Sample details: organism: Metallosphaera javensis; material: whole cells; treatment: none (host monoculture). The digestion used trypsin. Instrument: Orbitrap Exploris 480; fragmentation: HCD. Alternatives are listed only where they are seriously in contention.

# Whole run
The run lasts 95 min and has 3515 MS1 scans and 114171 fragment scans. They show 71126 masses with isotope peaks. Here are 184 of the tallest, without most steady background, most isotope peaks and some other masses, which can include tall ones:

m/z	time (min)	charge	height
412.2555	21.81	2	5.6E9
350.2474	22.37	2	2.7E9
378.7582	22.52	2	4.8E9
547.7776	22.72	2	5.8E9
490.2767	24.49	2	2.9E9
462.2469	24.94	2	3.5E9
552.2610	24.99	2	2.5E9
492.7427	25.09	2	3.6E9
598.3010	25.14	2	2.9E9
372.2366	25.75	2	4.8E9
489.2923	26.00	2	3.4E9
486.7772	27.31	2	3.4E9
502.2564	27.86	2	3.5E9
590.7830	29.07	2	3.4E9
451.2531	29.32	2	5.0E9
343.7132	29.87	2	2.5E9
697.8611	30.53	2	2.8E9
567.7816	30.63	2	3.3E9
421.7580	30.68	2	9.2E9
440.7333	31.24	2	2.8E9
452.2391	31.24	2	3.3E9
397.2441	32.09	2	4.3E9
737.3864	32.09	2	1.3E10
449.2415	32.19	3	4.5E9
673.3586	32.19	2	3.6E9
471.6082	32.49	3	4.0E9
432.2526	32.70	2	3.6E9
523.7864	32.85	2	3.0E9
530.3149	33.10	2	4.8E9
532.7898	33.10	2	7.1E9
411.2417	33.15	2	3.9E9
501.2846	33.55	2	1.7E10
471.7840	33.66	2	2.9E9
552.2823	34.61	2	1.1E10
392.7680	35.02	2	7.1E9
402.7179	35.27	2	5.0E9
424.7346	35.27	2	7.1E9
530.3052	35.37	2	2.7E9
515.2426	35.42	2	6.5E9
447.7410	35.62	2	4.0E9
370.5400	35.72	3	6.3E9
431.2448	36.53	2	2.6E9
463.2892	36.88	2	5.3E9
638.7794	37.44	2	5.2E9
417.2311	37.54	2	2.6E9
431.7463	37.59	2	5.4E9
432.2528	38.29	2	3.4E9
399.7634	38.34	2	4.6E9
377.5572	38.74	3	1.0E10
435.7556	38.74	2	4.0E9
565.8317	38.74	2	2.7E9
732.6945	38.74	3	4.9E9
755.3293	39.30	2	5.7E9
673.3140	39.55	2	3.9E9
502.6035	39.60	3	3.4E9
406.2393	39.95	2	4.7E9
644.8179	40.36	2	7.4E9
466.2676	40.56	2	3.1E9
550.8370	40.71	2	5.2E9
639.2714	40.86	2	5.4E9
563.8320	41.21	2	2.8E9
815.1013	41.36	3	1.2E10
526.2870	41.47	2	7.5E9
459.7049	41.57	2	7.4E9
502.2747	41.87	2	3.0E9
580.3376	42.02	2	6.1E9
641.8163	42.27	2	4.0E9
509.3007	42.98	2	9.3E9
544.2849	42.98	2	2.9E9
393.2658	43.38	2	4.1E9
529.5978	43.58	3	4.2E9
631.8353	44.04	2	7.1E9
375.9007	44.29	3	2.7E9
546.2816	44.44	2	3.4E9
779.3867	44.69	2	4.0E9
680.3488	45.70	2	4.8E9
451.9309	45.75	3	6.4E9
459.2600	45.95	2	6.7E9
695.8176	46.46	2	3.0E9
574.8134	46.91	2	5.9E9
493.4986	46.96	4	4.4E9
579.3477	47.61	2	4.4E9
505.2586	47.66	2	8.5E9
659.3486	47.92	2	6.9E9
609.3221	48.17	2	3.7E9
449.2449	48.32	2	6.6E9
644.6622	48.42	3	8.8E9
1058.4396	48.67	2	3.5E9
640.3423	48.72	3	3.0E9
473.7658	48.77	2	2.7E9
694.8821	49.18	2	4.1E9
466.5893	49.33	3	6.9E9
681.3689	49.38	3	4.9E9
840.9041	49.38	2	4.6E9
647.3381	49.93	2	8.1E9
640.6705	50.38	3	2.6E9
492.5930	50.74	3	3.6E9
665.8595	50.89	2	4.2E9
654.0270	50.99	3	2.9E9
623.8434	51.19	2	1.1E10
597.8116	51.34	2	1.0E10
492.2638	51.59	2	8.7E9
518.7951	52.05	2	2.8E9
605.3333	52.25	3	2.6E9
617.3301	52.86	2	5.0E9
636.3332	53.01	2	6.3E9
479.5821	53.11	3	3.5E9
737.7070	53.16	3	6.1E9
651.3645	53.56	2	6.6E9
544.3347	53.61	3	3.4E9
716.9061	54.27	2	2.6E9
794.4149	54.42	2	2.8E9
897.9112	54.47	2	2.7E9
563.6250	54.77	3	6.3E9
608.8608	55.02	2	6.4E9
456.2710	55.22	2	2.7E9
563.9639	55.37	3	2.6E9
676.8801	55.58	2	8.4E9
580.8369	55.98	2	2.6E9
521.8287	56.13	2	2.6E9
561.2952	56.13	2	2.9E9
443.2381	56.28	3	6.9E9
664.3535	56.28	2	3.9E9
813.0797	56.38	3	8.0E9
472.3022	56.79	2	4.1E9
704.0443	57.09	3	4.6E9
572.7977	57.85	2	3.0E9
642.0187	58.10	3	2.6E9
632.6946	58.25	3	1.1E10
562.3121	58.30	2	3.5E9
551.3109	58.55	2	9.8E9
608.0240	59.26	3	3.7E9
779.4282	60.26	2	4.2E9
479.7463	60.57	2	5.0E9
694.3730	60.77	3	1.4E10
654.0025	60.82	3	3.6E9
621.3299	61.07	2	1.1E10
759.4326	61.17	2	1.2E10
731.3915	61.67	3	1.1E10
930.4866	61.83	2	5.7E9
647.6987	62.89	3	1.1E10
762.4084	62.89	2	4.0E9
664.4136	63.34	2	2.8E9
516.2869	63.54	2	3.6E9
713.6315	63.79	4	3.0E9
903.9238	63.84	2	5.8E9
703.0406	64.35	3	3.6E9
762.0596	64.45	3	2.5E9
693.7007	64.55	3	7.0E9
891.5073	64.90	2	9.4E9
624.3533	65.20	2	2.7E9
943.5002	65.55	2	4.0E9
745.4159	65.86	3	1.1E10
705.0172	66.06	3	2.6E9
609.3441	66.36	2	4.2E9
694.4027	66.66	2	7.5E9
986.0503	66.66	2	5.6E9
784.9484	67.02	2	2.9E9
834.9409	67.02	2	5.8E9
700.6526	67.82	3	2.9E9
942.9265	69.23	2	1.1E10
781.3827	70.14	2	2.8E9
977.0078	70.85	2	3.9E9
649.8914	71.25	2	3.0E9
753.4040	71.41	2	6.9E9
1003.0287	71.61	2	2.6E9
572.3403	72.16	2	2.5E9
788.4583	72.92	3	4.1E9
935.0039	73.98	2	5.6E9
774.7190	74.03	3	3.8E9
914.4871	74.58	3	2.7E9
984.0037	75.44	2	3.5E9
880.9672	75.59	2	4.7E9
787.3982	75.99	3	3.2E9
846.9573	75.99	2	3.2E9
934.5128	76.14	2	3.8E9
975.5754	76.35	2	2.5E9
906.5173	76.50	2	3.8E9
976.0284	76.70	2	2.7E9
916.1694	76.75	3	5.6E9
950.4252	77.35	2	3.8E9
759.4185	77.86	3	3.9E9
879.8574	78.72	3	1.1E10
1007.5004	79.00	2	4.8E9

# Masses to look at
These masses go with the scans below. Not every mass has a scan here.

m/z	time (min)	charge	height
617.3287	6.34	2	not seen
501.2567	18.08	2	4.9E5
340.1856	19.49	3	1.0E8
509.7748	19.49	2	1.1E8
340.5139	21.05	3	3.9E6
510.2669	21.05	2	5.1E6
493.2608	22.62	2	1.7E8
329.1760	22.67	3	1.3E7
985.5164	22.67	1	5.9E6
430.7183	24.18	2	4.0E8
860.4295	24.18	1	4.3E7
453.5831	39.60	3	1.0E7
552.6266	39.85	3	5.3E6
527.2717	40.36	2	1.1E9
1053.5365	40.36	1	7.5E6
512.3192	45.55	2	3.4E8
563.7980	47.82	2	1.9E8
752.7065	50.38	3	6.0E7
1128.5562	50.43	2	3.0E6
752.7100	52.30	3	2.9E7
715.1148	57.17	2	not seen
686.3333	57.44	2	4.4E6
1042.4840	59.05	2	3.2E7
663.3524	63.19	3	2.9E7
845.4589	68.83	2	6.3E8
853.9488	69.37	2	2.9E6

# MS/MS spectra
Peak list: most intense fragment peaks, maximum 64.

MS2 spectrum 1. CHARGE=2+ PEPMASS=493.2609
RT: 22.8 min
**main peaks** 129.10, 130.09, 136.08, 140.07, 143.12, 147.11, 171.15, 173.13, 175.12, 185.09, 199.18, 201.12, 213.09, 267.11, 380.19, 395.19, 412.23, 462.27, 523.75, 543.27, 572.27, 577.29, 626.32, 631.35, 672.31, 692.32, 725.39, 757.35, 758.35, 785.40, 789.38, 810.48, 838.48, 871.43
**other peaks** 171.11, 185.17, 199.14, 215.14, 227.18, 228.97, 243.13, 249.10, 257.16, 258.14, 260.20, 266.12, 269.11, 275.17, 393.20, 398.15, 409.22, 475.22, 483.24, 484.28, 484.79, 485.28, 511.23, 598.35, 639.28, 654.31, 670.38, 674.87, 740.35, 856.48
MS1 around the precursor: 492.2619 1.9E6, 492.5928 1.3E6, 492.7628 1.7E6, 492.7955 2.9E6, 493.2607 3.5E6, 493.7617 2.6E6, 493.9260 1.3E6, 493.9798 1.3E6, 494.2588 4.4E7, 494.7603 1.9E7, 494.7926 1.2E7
Possible peptides:
1. SLIEMHQK [high]
Ion assignments:
147.11: y1+
275.17: y2+
412.23: y3+
543.27: y4+
672.31: y5+
785.40: y6+
393.20: y6++
201.12: b2+
129.10: y1-H2O+
130.09: y1-NH3+
257.16: y2-H2O+
258.14: y2-NH3+
654.31: y5-H2O+
173.13: a2+
398.15: internal EMH
511.23: internal IEMH

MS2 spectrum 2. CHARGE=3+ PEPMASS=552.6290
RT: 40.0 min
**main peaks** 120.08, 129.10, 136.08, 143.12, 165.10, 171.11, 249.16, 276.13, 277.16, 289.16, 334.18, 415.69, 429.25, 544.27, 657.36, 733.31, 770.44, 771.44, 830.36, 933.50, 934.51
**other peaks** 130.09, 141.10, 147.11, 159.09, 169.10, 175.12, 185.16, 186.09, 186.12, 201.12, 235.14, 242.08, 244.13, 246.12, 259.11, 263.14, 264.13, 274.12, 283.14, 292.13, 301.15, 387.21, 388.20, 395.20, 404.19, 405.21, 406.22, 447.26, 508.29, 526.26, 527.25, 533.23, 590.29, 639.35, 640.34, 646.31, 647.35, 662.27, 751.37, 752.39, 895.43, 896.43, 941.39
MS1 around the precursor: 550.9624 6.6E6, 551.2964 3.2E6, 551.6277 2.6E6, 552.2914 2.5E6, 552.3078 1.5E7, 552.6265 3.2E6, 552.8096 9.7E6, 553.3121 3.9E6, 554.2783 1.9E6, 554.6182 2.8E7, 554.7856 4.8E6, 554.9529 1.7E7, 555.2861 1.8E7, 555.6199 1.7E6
Possible peptides:
1. GKINSFIGSGGELGYR as its M+1 isotope [very low]
Ion assignments:
175.12: y1+
395.20: y3+
508.29: y4+
751.37: y7+
895.43: y9+
186.12: b2+
647.35: b6+
169.10: b2-NH3+
141.10: b3-H2O++
334.18: internal LGY
405.21: internal SFIG
120.08: immonium F
136.08: immonium Y
896.43: y9+ iso1

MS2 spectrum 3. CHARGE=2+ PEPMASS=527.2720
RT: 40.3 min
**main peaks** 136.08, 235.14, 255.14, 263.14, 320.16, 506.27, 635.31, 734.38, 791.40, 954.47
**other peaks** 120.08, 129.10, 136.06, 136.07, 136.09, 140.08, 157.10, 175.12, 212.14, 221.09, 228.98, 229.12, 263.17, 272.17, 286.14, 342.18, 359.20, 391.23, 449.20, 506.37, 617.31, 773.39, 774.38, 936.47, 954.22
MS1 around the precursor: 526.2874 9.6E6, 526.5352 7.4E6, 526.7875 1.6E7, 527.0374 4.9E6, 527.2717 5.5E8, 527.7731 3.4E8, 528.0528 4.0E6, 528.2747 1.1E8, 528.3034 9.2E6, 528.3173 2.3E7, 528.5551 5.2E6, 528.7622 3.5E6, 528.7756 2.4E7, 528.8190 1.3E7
Possible peptides:
1. VYGVEFSPR [high]
Ion assignments:
175.12: y1+
272.17: y2+
359.20: y3+
506.27: y4+
635.31: y5+
734.38: y6+
791.40: y7+
954.47: y8+
263.14: b2+
320.16: b3+
255.14: y2-NH3+
342.18: y3-NH3+
617.31: y5-H2O+
773.39: y7-H2O+
774.38: y7-NH3+
235.14: a2+
129.10: internal GV-CO
157.10: internal GV
221.09: internal YG
229.12: internal VE
286.14: internal GVE
449.20: internal YGVE
120.08: immonium F
136.08: immonium Y

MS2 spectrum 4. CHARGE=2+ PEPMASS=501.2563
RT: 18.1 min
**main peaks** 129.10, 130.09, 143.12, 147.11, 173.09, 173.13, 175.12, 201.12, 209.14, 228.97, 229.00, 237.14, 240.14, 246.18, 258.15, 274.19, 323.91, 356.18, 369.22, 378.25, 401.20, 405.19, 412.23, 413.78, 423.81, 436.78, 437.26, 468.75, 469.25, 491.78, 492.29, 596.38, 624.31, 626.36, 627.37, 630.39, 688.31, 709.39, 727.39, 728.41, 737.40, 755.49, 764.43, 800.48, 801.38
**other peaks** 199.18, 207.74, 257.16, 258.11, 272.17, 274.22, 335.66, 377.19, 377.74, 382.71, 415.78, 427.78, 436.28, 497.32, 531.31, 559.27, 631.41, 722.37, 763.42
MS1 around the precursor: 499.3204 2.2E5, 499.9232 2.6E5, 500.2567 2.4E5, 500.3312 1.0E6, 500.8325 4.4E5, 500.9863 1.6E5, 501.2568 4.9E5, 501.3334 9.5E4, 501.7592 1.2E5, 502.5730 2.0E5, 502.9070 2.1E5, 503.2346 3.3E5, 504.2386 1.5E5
Relative to scan 1, this peptide measures about 15.99 Da heavier. The peaks in common include that scan's b2+, y1+ and y3+. Moved by the same mass, divided by the ion's charge: scan 1's y4+ to 559.27, y5+ to 688.31, y6+ to 801.38, y6++ to 401.20.
Possible peptides:
1. SLIEM[+15.9949]HQK [high]
Ion assignments:
147.11: y1+
412.23: y3+
559.27: y4+
688.31: y5+
801.38: y6+
401.20: y6++
201.12: b2+
129.10: y1-H2O+
130.09: y1-NH3+
257.16: y2-H2O+
258.15: y2-NH3+
624.31: y5-CH4SO+
737.40: y6-CH4SO+
173.13: a2+

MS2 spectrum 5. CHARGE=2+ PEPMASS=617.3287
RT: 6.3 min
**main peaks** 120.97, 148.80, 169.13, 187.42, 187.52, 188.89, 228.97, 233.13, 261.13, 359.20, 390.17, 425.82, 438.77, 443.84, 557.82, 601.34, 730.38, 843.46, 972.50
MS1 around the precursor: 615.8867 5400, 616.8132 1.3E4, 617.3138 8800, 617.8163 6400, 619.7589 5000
Possible peptides:
1. FLELPKDENK as its M+1 isotope [low]
Ion assignments:
730.38: y6+
843.46: b7+
972.50: b8+

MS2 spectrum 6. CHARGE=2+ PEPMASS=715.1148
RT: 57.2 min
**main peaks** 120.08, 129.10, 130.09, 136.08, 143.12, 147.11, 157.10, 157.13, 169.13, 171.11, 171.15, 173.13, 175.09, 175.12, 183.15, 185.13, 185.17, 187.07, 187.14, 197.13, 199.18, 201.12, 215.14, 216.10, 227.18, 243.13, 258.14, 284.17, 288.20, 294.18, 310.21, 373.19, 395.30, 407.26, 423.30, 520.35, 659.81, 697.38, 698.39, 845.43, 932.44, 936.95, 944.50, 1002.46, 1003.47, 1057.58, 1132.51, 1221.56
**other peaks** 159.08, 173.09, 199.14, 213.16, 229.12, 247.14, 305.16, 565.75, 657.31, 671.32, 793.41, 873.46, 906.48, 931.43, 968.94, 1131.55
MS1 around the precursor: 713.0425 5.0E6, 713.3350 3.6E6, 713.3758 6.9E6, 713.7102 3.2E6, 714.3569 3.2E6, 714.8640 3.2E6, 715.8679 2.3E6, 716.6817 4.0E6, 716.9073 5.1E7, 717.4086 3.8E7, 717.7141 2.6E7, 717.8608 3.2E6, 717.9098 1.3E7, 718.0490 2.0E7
Possible peptides: unidentified

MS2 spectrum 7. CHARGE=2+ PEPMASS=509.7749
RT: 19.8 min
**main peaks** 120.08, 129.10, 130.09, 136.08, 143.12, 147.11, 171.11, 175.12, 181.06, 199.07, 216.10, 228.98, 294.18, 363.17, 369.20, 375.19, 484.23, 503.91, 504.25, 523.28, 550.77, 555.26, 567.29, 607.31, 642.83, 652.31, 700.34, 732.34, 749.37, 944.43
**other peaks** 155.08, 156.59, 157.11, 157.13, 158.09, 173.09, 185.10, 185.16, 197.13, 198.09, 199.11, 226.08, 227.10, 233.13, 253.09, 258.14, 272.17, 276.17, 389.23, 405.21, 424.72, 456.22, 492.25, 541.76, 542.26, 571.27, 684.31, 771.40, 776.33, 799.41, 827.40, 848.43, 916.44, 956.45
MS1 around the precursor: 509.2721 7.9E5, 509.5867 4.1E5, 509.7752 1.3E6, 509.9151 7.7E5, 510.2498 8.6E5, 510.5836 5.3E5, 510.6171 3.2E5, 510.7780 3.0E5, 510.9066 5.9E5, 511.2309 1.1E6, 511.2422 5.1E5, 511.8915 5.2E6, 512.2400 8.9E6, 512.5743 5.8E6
Possible peptides:
1. GIVPENHPR [high]
Ion assignments:
175.12: y1+
272.17: y2+
523.28: y4+
652.31: y5+
749.37: y6+
375.19: y6++
848.43: y7+
424.72: y7++
171.11: b2+
157.11: y1-H2O+
158.09: y1-NH3+
732.34: y6-NH3+
827.40: b8-NH3+
143.12: a2+

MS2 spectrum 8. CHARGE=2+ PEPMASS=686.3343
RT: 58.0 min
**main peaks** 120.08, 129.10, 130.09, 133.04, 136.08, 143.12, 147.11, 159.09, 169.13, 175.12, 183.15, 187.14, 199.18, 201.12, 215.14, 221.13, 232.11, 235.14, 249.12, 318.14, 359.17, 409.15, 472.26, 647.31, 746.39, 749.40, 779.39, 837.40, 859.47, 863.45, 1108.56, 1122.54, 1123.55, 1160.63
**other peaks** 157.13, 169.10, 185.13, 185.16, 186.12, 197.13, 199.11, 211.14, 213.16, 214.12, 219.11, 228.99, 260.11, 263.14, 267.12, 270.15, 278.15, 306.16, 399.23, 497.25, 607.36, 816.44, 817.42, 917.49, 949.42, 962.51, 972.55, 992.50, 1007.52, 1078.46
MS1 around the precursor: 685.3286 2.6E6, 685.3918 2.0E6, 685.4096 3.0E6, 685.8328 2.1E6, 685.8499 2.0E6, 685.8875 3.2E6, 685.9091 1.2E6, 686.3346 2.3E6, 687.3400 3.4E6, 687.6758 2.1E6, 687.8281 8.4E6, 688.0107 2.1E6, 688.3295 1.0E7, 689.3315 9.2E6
Possible peptides:
1. TFC[+57.0215]VNPGGFIMK as its M+1 isotope [high]
Ion assignments:
147.11: y1+
278.15: y2+
749.40: y7+
863.45: y8+
962.51: y9+
1122.54: y10+
249.12: b2+
409.15: b3+
129.10: y1-H2O+
130.09: y1-NH3+
221.13: a2+
359.17: internal PGGF
472.26: internal PGGFI
120.08: immonium F
133.04: immonium C(cam)
1123.55: y10+ iso1

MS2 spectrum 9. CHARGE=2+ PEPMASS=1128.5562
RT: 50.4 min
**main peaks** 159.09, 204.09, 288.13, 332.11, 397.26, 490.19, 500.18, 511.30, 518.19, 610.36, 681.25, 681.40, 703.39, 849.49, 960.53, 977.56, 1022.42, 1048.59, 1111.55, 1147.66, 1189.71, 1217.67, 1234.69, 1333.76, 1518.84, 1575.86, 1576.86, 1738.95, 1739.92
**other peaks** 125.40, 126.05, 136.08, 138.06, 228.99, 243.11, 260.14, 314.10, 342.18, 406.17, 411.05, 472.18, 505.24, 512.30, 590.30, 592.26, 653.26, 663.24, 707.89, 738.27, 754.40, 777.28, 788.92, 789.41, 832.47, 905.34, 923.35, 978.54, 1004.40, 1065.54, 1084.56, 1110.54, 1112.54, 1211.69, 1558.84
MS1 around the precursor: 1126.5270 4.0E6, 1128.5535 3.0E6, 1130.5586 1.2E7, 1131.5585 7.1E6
Possible peptides:
1. DDTWYGGQVSVAQPAAVNHLK [high]
Ion assignments:
397.26: y3+
511.30: y4+
610.36: y5+
681.40: y6+
849.49: y8+
977.56: y9+
1048.59: y10+
1147.66: y11+
1234.69: y12+
1333.76: y13+
1518.84: y15+
1575.86: y16+
1738.95: y17+
332.11: b3+
518.19: b4+
681.25: b5+
738.27: b6+
923.35: b8+
1022.42: b9+
832.47: y8-NH3+
960.53: y9-NH3+
1217.67: y12-NH3+
1558.84: y16-NH3+
314.10: b3-H2O+
500.18: b4-H2O+
663.24: b5-H2O+
777.28: b7-H2O+
905.34: b8-H2O+
1004.40: b9-H2O+
490.19: a4+
653.26: a5+
243.11: internal GGQ
260.14: internal TW-CO
288.13: internal TW
342.18: internal GGQV
406.17: internal YGGQ
590.30: internal PAAVNH
136.08: immonium Y
159.09: immonium W
1576.86: y16+ iso1

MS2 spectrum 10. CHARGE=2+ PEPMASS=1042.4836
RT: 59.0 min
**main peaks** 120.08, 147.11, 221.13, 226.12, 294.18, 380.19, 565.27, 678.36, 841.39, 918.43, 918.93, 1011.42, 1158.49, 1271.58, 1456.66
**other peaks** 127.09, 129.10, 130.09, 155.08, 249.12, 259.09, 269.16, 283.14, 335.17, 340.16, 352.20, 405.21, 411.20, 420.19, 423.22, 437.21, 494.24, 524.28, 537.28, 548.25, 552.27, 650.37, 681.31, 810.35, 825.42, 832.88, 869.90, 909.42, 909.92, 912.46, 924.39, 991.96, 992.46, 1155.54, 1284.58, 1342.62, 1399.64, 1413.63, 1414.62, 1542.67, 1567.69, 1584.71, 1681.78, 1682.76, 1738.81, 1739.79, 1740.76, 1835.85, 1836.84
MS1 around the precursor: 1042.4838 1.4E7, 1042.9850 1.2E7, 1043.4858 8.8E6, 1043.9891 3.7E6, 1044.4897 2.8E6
Possible peptides:
1. TFPGPQGGAIFSNEEEEFK [high]
Ion assignments:
147.11: y1+
294.18: y2+
423.22: y3+
552.27: y4+
681.31: y5+
810.35: y6+
924.39: y7+
1011.42: y8+
1158.49: y9+
1271.58: y10+
1342.62: y11+
1399.64: y12+
1456.66: y13+
1584.71: y14+
1681.78: y15+
841.39: y15++
1738.81: y16+
869.90: y16++
1835.85: y17+
918.43: y17++
991.96: y18++
249.12: b2+
129.10: y1-H2O+
130.09: y1-NH3+
405.21: y3-H2O+
1567.69: y14-NH3+
832.88: y15-NH3++
909.42: y17-H2O++
909.92: y17-NH3++
221.13: a2+
127.09: internal PG-CO
155.08: internal PG
226.12: internal PQ
259.09: internal EE
283.14: internal GPQ
340.16: internal GPQG
380.19: internal PGPQ
411.20: internal PQGGA
437.21: internal PGPQG
494.24: internal PGPQGG
524.28: internal PQGGAI
120.08: immonium F
918.93: y17++ iso1
992.46: y18++ iso1

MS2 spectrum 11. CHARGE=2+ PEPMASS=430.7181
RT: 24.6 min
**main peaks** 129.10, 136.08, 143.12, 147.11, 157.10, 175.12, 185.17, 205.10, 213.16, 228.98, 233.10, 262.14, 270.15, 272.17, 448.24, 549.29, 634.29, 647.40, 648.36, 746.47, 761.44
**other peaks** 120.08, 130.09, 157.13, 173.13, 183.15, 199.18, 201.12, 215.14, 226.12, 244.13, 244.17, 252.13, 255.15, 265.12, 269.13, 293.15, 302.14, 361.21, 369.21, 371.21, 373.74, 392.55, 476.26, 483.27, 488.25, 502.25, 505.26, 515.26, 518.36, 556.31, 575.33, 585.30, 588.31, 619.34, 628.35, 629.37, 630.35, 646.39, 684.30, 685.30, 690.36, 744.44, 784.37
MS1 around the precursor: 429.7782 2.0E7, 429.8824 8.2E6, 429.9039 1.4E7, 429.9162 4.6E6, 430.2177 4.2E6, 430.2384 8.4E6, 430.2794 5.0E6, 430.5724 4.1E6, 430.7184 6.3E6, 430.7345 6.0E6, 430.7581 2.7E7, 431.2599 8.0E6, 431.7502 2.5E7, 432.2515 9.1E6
Possible peptides:
1. TMLAGDPR [fairly high]
Ion assignments:
175.12: y1+
272.17: y2+
515.26: y5+
628.35: y6+
233.10: b2+
255.15: y2-NH3+
205.10: a2+
Probably co-isolated: VIVTSVDK, 2+, precursor 430.76. Ions: y1+ 147.11, b2+ 213.16, y2+ 262.14, y3+ 361.21, y4+ 448.24, y5+ 549.29, y6+ 648.36

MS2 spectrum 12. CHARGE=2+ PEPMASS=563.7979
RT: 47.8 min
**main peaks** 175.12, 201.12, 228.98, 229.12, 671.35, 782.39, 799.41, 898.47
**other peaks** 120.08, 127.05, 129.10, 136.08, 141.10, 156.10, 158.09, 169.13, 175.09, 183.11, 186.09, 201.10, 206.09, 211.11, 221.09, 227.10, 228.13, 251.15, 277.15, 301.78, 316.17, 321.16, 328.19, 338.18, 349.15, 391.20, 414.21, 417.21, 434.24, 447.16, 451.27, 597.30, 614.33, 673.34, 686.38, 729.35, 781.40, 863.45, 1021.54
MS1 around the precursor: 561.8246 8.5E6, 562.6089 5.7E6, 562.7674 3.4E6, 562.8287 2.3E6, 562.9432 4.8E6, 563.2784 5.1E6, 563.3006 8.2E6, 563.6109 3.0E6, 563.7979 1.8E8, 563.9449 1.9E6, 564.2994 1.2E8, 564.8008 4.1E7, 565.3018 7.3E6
Possible peptides:
1. DIVQGYIYR [high]
Ion assignments:
175.12: y1+
338.18: y2+
451.27: y3+
614.33: y4+
671.35: y5+
799.41: y6+
898.47: y7+
229.12: b2+
328.19: b3+
158.09: y1-NH3+
321.16: y2-NH3+
434.24: y3-NH3+
597.30: y4-NH3+
782.39: y6-NH3+
211.11: b2-H2O+
201.12: a2+
186.09: internal QG
221.09: internal GY
228.13: internal VQ
277.15: internal YI
349.15: internal QGY
136.08: immonium Y

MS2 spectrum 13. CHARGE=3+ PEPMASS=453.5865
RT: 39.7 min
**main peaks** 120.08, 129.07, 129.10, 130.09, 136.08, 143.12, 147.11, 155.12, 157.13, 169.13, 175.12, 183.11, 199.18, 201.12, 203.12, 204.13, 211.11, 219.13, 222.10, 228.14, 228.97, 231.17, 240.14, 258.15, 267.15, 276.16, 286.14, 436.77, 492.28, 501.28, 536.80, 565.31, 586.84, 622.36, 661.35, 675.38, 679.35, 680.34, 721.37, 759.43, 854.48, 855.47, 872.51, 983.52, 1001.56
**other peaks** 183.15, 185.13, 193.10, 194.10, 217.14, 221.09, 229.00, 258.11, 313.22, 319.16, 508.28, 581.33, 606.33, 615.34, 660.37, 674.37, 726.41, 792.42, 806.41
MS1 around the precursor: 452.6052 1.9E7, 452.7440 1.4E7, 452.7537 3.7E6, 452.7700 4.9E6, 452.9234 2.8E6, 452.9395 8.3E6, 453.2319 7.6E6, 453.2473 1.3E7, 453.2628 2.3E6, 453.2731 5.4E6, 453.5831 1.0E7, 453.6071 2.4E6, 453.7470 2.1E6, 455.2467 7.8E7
Possible peptides:
1. EVGAEIDRLVEK as its M+1 isotope [fairly high]
Ion assignments:
147.11: y1+
276.16: y2+
759.43: y6+
872.51: y7+
436.77: y7++
1001.56: y8+
501.28: y8++
536.80: y9++
565.31: y10++
286.14: b3+
983.52: b9+
129.10: y1-H2O+
130.09: y1-NH3+
492.28: y8-H2O++
606.33: y11-NH3++
211.11: b2-H2O+
201.12: a2+
258.15: a3+
228.14: internal VGA

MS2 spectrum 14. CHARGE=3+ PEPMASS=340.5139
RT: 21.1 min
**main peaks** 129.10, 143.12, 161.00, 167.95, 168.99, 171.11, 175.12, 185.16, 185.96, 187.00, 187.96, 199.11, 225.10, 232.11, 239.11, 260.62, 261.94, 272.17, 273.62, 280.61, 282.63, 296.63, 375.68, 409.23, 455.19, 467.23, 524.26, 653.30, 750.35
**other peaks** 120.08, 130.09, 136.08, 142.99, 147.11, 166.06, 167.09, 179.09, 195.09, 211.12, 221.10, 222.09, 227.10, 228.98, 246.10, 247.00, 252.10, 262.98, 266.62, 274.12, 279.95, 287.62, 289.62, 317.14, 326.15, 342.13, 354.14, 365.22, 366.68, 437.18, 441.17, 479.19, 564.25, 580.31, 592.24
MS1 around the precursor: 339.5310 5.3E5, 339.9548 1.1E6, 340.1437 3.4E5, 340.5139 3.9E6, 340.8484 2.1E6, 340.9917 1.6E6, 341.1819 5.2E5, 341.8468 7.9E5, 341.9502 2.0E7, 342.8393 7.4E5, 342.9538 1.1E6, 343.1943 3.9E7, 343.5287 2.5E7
Compared with scan 7, the neutral mass is about 0.98 Da heavier. Recurring here: scan 7's b2+, y1+ and y2+. Moved by the same mass, divided by the ion's charge: scan 7's y4+ to 524.26, y5+ to 653.30, y6+ to 750.35, y6++ to 375.68.
Possible peptides:
1. GIVPEN[+0.9840]HPR [high]
Ion assignments:
175.12: y1+
272.17: y2+
409.23: y3+
524.26: y4+
653.30: y5+
750.35: y6+
375.68: y6++
171.11: b2+
366.68: y6-H2O++
143.12: a2+
342.13: internal PEN[+0.9840]
479.19: internal PEN[+0.9840]H

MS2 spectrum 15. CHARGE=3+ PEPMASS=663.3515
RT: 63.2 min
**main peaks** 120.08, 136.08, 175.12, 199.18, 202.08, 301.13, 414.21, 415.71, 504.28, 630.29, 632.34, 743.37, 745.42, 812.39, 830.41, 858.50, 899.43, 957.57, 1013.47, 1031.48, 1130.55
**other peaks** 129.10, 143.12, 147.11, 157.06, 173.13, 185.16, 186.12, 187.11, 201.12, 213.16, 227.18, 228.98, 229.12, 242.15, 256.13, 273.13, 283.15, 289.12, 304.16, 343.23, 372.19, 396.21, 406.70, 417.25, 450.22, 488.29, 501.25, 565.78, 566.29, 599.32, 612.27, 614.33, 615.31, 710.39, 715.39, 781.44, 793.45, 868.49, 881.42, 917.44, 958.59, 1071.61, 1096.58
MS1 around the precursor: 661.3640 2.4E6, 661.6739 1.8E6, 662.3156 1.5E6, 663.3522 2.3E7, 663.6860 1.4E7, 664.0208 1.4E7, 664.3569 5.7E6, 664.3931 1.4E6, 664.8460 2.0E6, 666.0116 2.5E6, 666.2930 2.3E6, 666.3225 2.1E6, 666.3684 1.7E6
Possible peptides: not identified

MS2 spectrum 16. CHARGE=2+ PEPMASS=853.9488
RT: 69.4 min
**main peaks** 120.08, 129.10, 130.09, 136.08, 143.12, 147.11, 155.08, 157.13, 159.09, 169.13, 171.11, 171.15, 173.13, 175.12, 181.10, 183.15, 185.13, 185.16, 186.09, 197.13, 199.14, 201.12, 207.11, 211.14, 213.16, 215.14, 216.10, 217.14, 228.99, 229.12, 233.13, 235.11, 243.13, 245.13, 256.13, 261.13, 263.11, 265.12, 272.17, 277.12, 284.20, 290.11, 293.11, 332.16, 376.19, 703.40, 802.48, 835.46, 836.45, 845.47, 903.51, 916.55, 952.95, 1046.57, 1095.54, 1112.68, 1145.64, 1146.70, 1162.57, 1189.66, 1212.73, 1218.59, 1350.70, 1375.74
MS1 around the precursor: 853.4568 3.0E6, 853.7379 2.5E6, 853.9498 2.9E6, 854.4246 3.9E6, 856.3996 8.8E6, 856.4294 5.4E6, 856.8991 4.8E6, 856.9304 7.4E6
Possible peptides:
1. M[+15.9949]IATEVAEQ[+0.9840]VSSLAIK [low]
Ion assignments:
147.11: y1+
1046.57: y10+
1145.64: y11+
1375.74: y13+
261.13: b2+
332.16: b3+
129.10: y1-H2O+
130.09: y1-NH3+
197.13: b2-CH4SO+
233.13: a2+

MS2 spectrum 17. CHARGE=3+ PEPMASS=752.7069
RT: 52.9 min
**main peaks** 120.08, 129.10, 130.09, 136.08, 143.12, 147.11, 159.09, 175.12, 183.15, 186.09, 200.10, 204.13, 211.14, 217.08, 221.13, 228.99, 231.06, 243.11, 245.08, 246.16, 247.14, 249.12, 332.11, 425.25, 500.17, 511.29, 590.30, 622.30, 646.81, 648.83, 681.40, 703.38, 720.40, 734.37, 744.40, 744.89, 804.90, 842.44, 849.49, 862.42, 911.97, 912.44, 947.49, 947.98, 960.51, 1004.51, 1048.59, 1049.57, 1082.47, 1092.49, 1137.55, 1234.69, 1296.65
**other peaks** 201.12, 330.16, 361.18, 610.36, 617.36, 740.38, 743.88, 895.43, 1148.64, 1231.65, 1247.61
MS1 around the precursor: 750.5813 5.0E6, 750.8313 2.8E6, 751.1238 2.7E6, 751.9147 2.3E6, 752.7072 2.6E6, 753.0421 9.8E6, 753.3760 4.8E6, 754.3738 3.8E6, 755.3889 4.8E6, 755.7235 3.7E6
The same neutral mass as scan 9, in a different charge state, but 2 min later. Recurring here: scan 9's b3+, y6+, y8+, y10+ and y12+.
Possible peptides:
1. DDTWYGGQVSVAQPAAVNHLK [fairly high]
Ion assignments:
147.11: y1+
681.40: y6+
849.49: y8+
425.25: y8++
1048.59: y10+
1234.69: y12+
231.06: b2+
332.11: b3+
129.10: y1-H2O+
130.09: y1-NH3+
500.17: b4-H2O+
243.11: internal GGQ
590.30: internal PAAVNH
136.08: immonium Y
159.09: immonium W

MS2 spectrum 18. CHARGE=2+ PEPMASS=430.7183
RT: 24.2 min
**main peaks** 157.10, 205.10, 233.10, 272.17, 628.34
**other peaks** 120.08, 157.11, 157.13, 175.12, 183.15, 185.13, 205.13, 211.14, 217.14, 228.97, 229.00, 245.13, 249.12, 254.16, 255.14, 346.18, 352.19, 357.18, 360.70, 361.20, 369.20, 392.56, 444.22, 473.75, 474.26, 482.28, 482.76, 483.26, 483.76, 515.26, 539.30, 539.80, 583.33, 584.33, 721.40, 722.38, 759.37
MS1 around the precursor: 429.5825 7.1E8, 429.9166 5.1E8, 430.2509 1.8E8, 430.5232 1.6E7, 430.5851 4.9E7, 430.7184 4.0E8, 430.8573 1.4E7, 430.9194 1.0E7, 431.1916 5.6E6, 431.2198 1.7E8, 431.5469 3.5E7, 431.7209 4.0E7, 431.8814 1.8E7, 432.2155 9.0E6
Same precursor as scan 11 and at about the same time. Recurring here: that scan's b2+, y1+, y2+, y5+ and y6+.
Possible peptides:
1. TMLAGDPR [high]
Ion assignments:
175.12: y1+
272.17: y2+
444.22: y4+
515.26: y5+
628.34: y6+
759.37: y7+
233.10: b2+
346.18: b3+
254.16: y2-H2O+
255.14: y2-NH3+
205.10: a2+
157.13: internal LA-CO
185.13: internal LA
217.14: internal ML-CO
245.13: internal ML
357.18: internal LAGD

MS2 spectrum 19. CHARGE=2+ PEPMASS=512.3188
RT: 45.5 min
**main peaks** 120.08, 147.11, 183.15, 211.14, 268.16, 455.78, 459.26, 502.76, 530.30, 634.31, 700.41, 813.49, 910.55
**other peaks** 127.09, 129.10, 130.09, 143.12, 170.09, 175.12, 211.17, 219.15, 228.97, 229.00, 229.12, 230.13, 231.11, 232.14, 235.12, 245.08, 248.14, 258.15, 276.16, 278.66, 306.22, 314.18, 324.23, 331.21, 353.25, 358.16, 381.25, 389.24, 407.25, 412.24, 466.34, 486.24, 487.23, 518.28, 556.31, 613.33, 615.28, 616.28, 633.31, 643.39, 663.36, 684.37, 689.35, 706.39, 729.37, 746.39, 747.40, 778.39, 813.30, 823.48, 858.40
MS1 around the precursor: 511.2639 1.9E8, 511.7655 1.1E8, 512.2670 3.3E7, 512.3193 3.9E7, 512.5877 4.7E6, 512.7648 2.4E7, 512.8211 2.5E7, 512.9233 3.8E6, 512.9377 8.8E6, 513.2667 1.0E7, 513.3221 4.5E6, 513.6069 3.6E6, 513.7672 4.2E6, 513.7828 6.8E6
Possible peptides:
1. LPLGIAQVGR [high]
Ion assignments:
175.12: y1+
232.14: y2+
331.21: y3+
459.26: y4+
530.30: y5+
643.39: y6+
700.41: y7+
813.49: y8+
407.25: y8++
910.55: y9+
455.78: y9++
211.14: b2+
324.23: b3+
381.25: b4+
314.18: y3-NH3+
306.22: b3-H2O+
183.15: a2+
353.25: a4+
268.16: internal PLG

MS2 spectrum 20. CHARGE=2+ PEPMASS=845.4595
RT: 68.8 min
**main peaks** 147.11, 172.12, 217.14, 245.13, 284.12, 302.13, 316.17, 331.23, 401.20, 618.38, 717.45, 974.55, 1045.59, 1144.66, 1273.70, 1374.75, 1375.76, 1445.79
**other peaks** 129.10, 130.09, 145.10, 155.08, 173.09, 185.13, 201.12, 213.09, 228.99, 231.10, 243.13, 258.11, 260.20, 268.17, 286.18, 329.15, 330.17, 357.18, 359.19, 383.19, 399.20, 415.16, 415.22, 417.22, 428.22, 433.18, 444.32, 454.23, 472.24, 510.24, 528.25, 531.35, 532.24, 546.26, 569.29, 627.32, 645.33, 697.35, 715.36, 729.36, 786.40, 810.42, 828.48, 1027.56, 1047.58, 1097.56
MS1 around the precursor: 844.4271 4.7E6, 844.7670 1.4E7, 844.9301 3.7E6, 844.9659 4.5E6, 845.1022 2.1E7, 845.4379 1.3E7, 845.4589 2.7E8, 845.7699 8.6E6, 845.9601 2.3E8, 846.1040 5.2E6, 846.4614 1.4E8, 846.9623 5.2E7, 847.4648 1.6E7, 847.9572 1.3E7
Possible peptides:
1. MIATEVAEQVSSLAIK [high]
Ion assignments:
147.11: y1+
260.20: y2+
331.23: y3+
444.32: y4+
531.35: y5+
618.38: y6+
717.45: y7+
974.55: y9+
1045.59: y10+
1144.66: y11+
1273.70: y12+
1374.75: y13+
1445.79: y14+
245.13: b2+
316.17: b3+
417.22: b4+
546.26: b5+
645.33: b6+
129.10: y1-H2O+
130.09: y1-NH3+
828.48: y8-NH3+
399.20: b4-H2O+
528.25: b5-H2O+
627.32: b6-H2O+
217.14: a2+
145.10: internal AT-CO
155.08: internal AT-H2O
173.09: internal AT
185.13: internal IA
201.12: internal SL
213.09: internal TE-H2O
231.10: internal TE
258.11: internal EQ
268.17: internal IAT-H2O
284.12: internal ATE-H2O
286.18: internal IAT
302.13: internal ATE
329.15: internal AEQ
330.17: internal TEV
357.18: internal EQV
359.19: internal SSLA
401.20: internal ATEV
415.22: internal IATE
428.22: internal VAEQ
1375.76: y13+ iso1

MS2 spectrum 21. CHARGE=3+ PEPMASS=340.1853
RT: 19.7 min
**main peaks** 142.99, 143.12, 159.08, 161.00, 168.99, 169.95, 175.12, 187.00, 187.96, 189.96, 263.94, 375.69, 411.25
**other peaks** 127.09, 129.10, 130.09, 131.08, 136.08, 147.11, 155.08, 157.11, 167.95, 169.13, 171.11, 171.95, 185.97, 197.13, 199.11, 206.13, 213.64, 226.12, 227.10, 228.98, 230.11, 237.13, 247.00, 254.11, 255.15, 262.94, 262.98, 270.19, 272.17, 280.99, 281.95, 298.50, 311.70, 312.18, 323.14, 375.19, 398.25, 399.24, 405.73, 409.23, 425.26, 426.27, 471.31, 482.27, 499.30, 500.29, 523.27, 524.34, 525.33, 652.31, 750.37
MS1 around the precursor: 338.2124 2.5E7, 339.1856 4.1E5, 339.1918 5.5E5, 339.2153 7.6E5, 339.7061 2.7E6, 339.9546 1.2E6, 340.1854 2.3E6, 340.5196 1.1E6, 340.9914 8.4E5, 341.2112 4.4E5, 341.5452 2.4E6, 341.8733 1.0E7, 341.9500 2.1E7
The same neutral mass as scan 7, in a different charge state and at about the same time. The peaks in common include scan 7's b2+, y1+, y2+, y4+, y5+ and y6++.
Possible peptides:
1. GIVPENHPR [fairly high]
Ion assignments:
175.12: y1+
272.17: y2+
409.23: y3+
523.27: y4+
652.31: y5+
375.19: y6++
171.11: b2+
157.11: y1-H2O+
255.15: y2-NH3+
143.12: a2+

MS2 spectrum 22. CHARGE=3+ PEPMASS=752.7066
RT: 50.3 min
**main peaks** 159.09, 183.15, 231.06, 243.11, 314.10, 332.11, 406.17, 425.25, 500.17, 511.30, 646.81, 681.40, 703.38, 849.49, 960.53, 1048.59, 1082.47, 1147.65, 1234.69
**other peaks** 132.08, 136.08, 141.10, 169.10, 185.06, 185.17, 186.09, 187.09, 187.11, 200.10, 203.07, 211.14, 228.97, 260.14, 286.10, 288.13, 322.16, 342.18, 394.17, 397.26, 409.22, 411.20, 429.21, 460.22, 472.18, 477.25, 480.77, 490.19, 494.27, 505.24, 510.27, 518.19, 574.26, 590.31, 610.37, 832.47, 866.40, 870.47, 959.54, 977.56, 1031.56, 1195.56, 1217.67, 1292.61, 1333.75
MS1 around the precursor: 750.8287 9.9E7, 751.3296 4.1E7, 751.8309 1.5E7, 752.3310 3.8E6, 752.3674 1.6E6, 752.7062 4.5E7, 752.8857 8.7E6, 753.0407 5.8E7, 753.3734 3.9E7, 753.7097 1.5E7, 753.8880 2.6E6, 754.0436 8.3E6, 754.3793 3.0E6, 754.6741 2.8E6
Same neutral mass as scan 9, at another charge and at about the same time. The peaks in common include that scan's y5+, y6+, y8+, y9+, y10+, y11+, y12+ and y13+.
Possible peptides:
1. DDTWYGGQVSVAQPAAVNHLK [high]
Ion assignments:
397.26: y3+
511.30: y4+
610.37: y5+
681.40: y6+
849.49: y8+
425.25: y8++
977.56: y9+
1048.59: y10+
1147.65: y11+
1234.69: y12+
1333.75: y13+
231.06: b2+
332.11: b3+
518.19: b4+
494.27: y4-NH3+
832.47: y8-NH3+
960.53: y9-NH3+
480.77: y9-NH3++
1031.56: y10-NH3+
1217.67: y12-NH3+
314.10: b3-H2O+
500.17: b4-H2O+
203.07: a2+
490.19: a4+
141.10: internal PA-CO
169.10: internal PA
186.09: internal GQ
187.11: internal VS
200.10: internal AQ
243.11: internal GGQ
260.14: internal TW-CO
288.13: internal TW
342.18: internal GGQV
406.17: internal YGGQ
136.08: immonium Y
159.09: immonium W

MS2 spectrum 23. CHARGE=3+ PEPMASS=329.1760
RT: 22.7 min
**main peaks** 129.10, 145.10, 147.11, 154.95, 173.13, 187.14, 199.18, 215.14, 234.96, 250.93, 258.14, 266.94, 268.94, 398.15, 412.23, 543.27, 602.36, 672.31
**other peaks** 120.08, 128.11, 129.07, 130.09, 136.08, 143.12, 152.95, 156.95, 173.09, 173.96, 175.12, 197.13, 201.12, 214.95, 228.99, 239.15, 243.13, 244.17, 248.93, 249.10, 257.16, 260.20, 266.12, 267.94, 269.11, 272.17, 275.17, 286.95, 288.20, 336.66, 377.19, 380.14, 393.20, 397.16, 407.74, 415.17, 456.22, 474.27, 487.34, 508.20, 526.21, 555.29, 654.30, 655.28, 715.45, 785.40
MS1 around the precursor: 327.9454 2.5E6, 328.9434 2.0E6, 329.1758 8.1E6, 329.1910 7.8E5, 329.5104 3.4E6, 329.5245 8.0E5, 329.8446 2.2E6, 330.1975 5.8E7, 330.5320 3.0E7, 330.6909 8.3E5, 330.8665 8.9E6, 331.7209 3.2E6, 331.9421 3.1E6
Same neutral mass as scan 1, at another charge and at about the same time. Shared peaks include that scan's b2+, y1+, y2+, y3+, y4+, y5+, y6+ and y6++.
Possible peptides:
1. SLIEMHQK [high]
Ion assignments:
147.11: y1+
275.17: y2+
412.23: y3+
543.27: y4+
672.31: y5+
336.66: y5++
785.40: y6+
393.20: y6++
201.12: b2+
129.10: y1-H2O+
130.09: y1-NH3+
257.16: y2-H2O+
258.14: y2-NH3+
654.30: y5-H2O+
655.28: y5-NH3+
173.13: a2+
380.14: internal EMH-H2O
397.16: internal MHQ
398.15: internal EMH
526.21: internal EMHQ

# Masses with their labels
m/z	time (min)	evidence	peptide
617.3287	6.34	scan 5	FLELPKDENK as its M+1 isotope (uncertain)
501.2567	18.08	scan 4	SLIEM[+15.9949]HQK
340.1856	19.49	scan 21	GIVPENHPR
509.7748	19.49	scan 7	GIVPENHPR
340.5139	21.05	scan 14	GIVPEN[+0.9840]HPR
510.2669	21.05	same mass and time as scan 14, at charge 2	GIVPEN[+0.9840]HPR
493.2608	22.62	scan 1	SLIEMHQK
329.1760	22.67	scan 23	SLIEMHQK
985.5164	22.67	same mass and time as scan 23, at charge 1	SLIEMHQK
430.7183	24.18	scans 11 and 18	TMLAGDPR
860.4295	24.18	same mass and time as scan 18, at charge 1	TMLAGDPR
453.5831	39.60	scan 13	EVGAEIDRLVEK as its M+1 isotope
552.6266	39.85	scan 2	GKINSFIGSGGELGYR as its M+1 isotope (only a guess)
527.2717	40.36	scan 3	VYGVEFSPR
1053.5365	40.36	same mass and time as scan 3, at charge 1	VYGVEFSPR
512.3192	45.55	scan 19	LPLGIAQVGR
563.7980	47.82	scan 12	DIVQGYIYR
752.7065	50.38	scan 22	DDTWYGGQVSVAQPAAVNHLK
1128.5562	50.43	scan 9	DDTWYGGQVSVAQPAAVNHLK
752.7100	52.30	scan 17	DDTWYGGQVSVAQPAAVNHLK
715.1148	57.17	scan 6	unassigned
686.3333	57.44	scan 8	TFC[+57.0215]VNPGGFIMK as its M+1 isotope
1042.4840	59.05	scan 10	TFPGPQGGAIFSNEEEEFK
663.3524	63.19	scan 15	unassigned
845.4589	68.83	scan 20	MIATEVAEQVSSLAIK
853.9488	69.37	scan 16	M[+15.9949]IATEVAEQ[+0.9840]VSSLAIK (only a guess)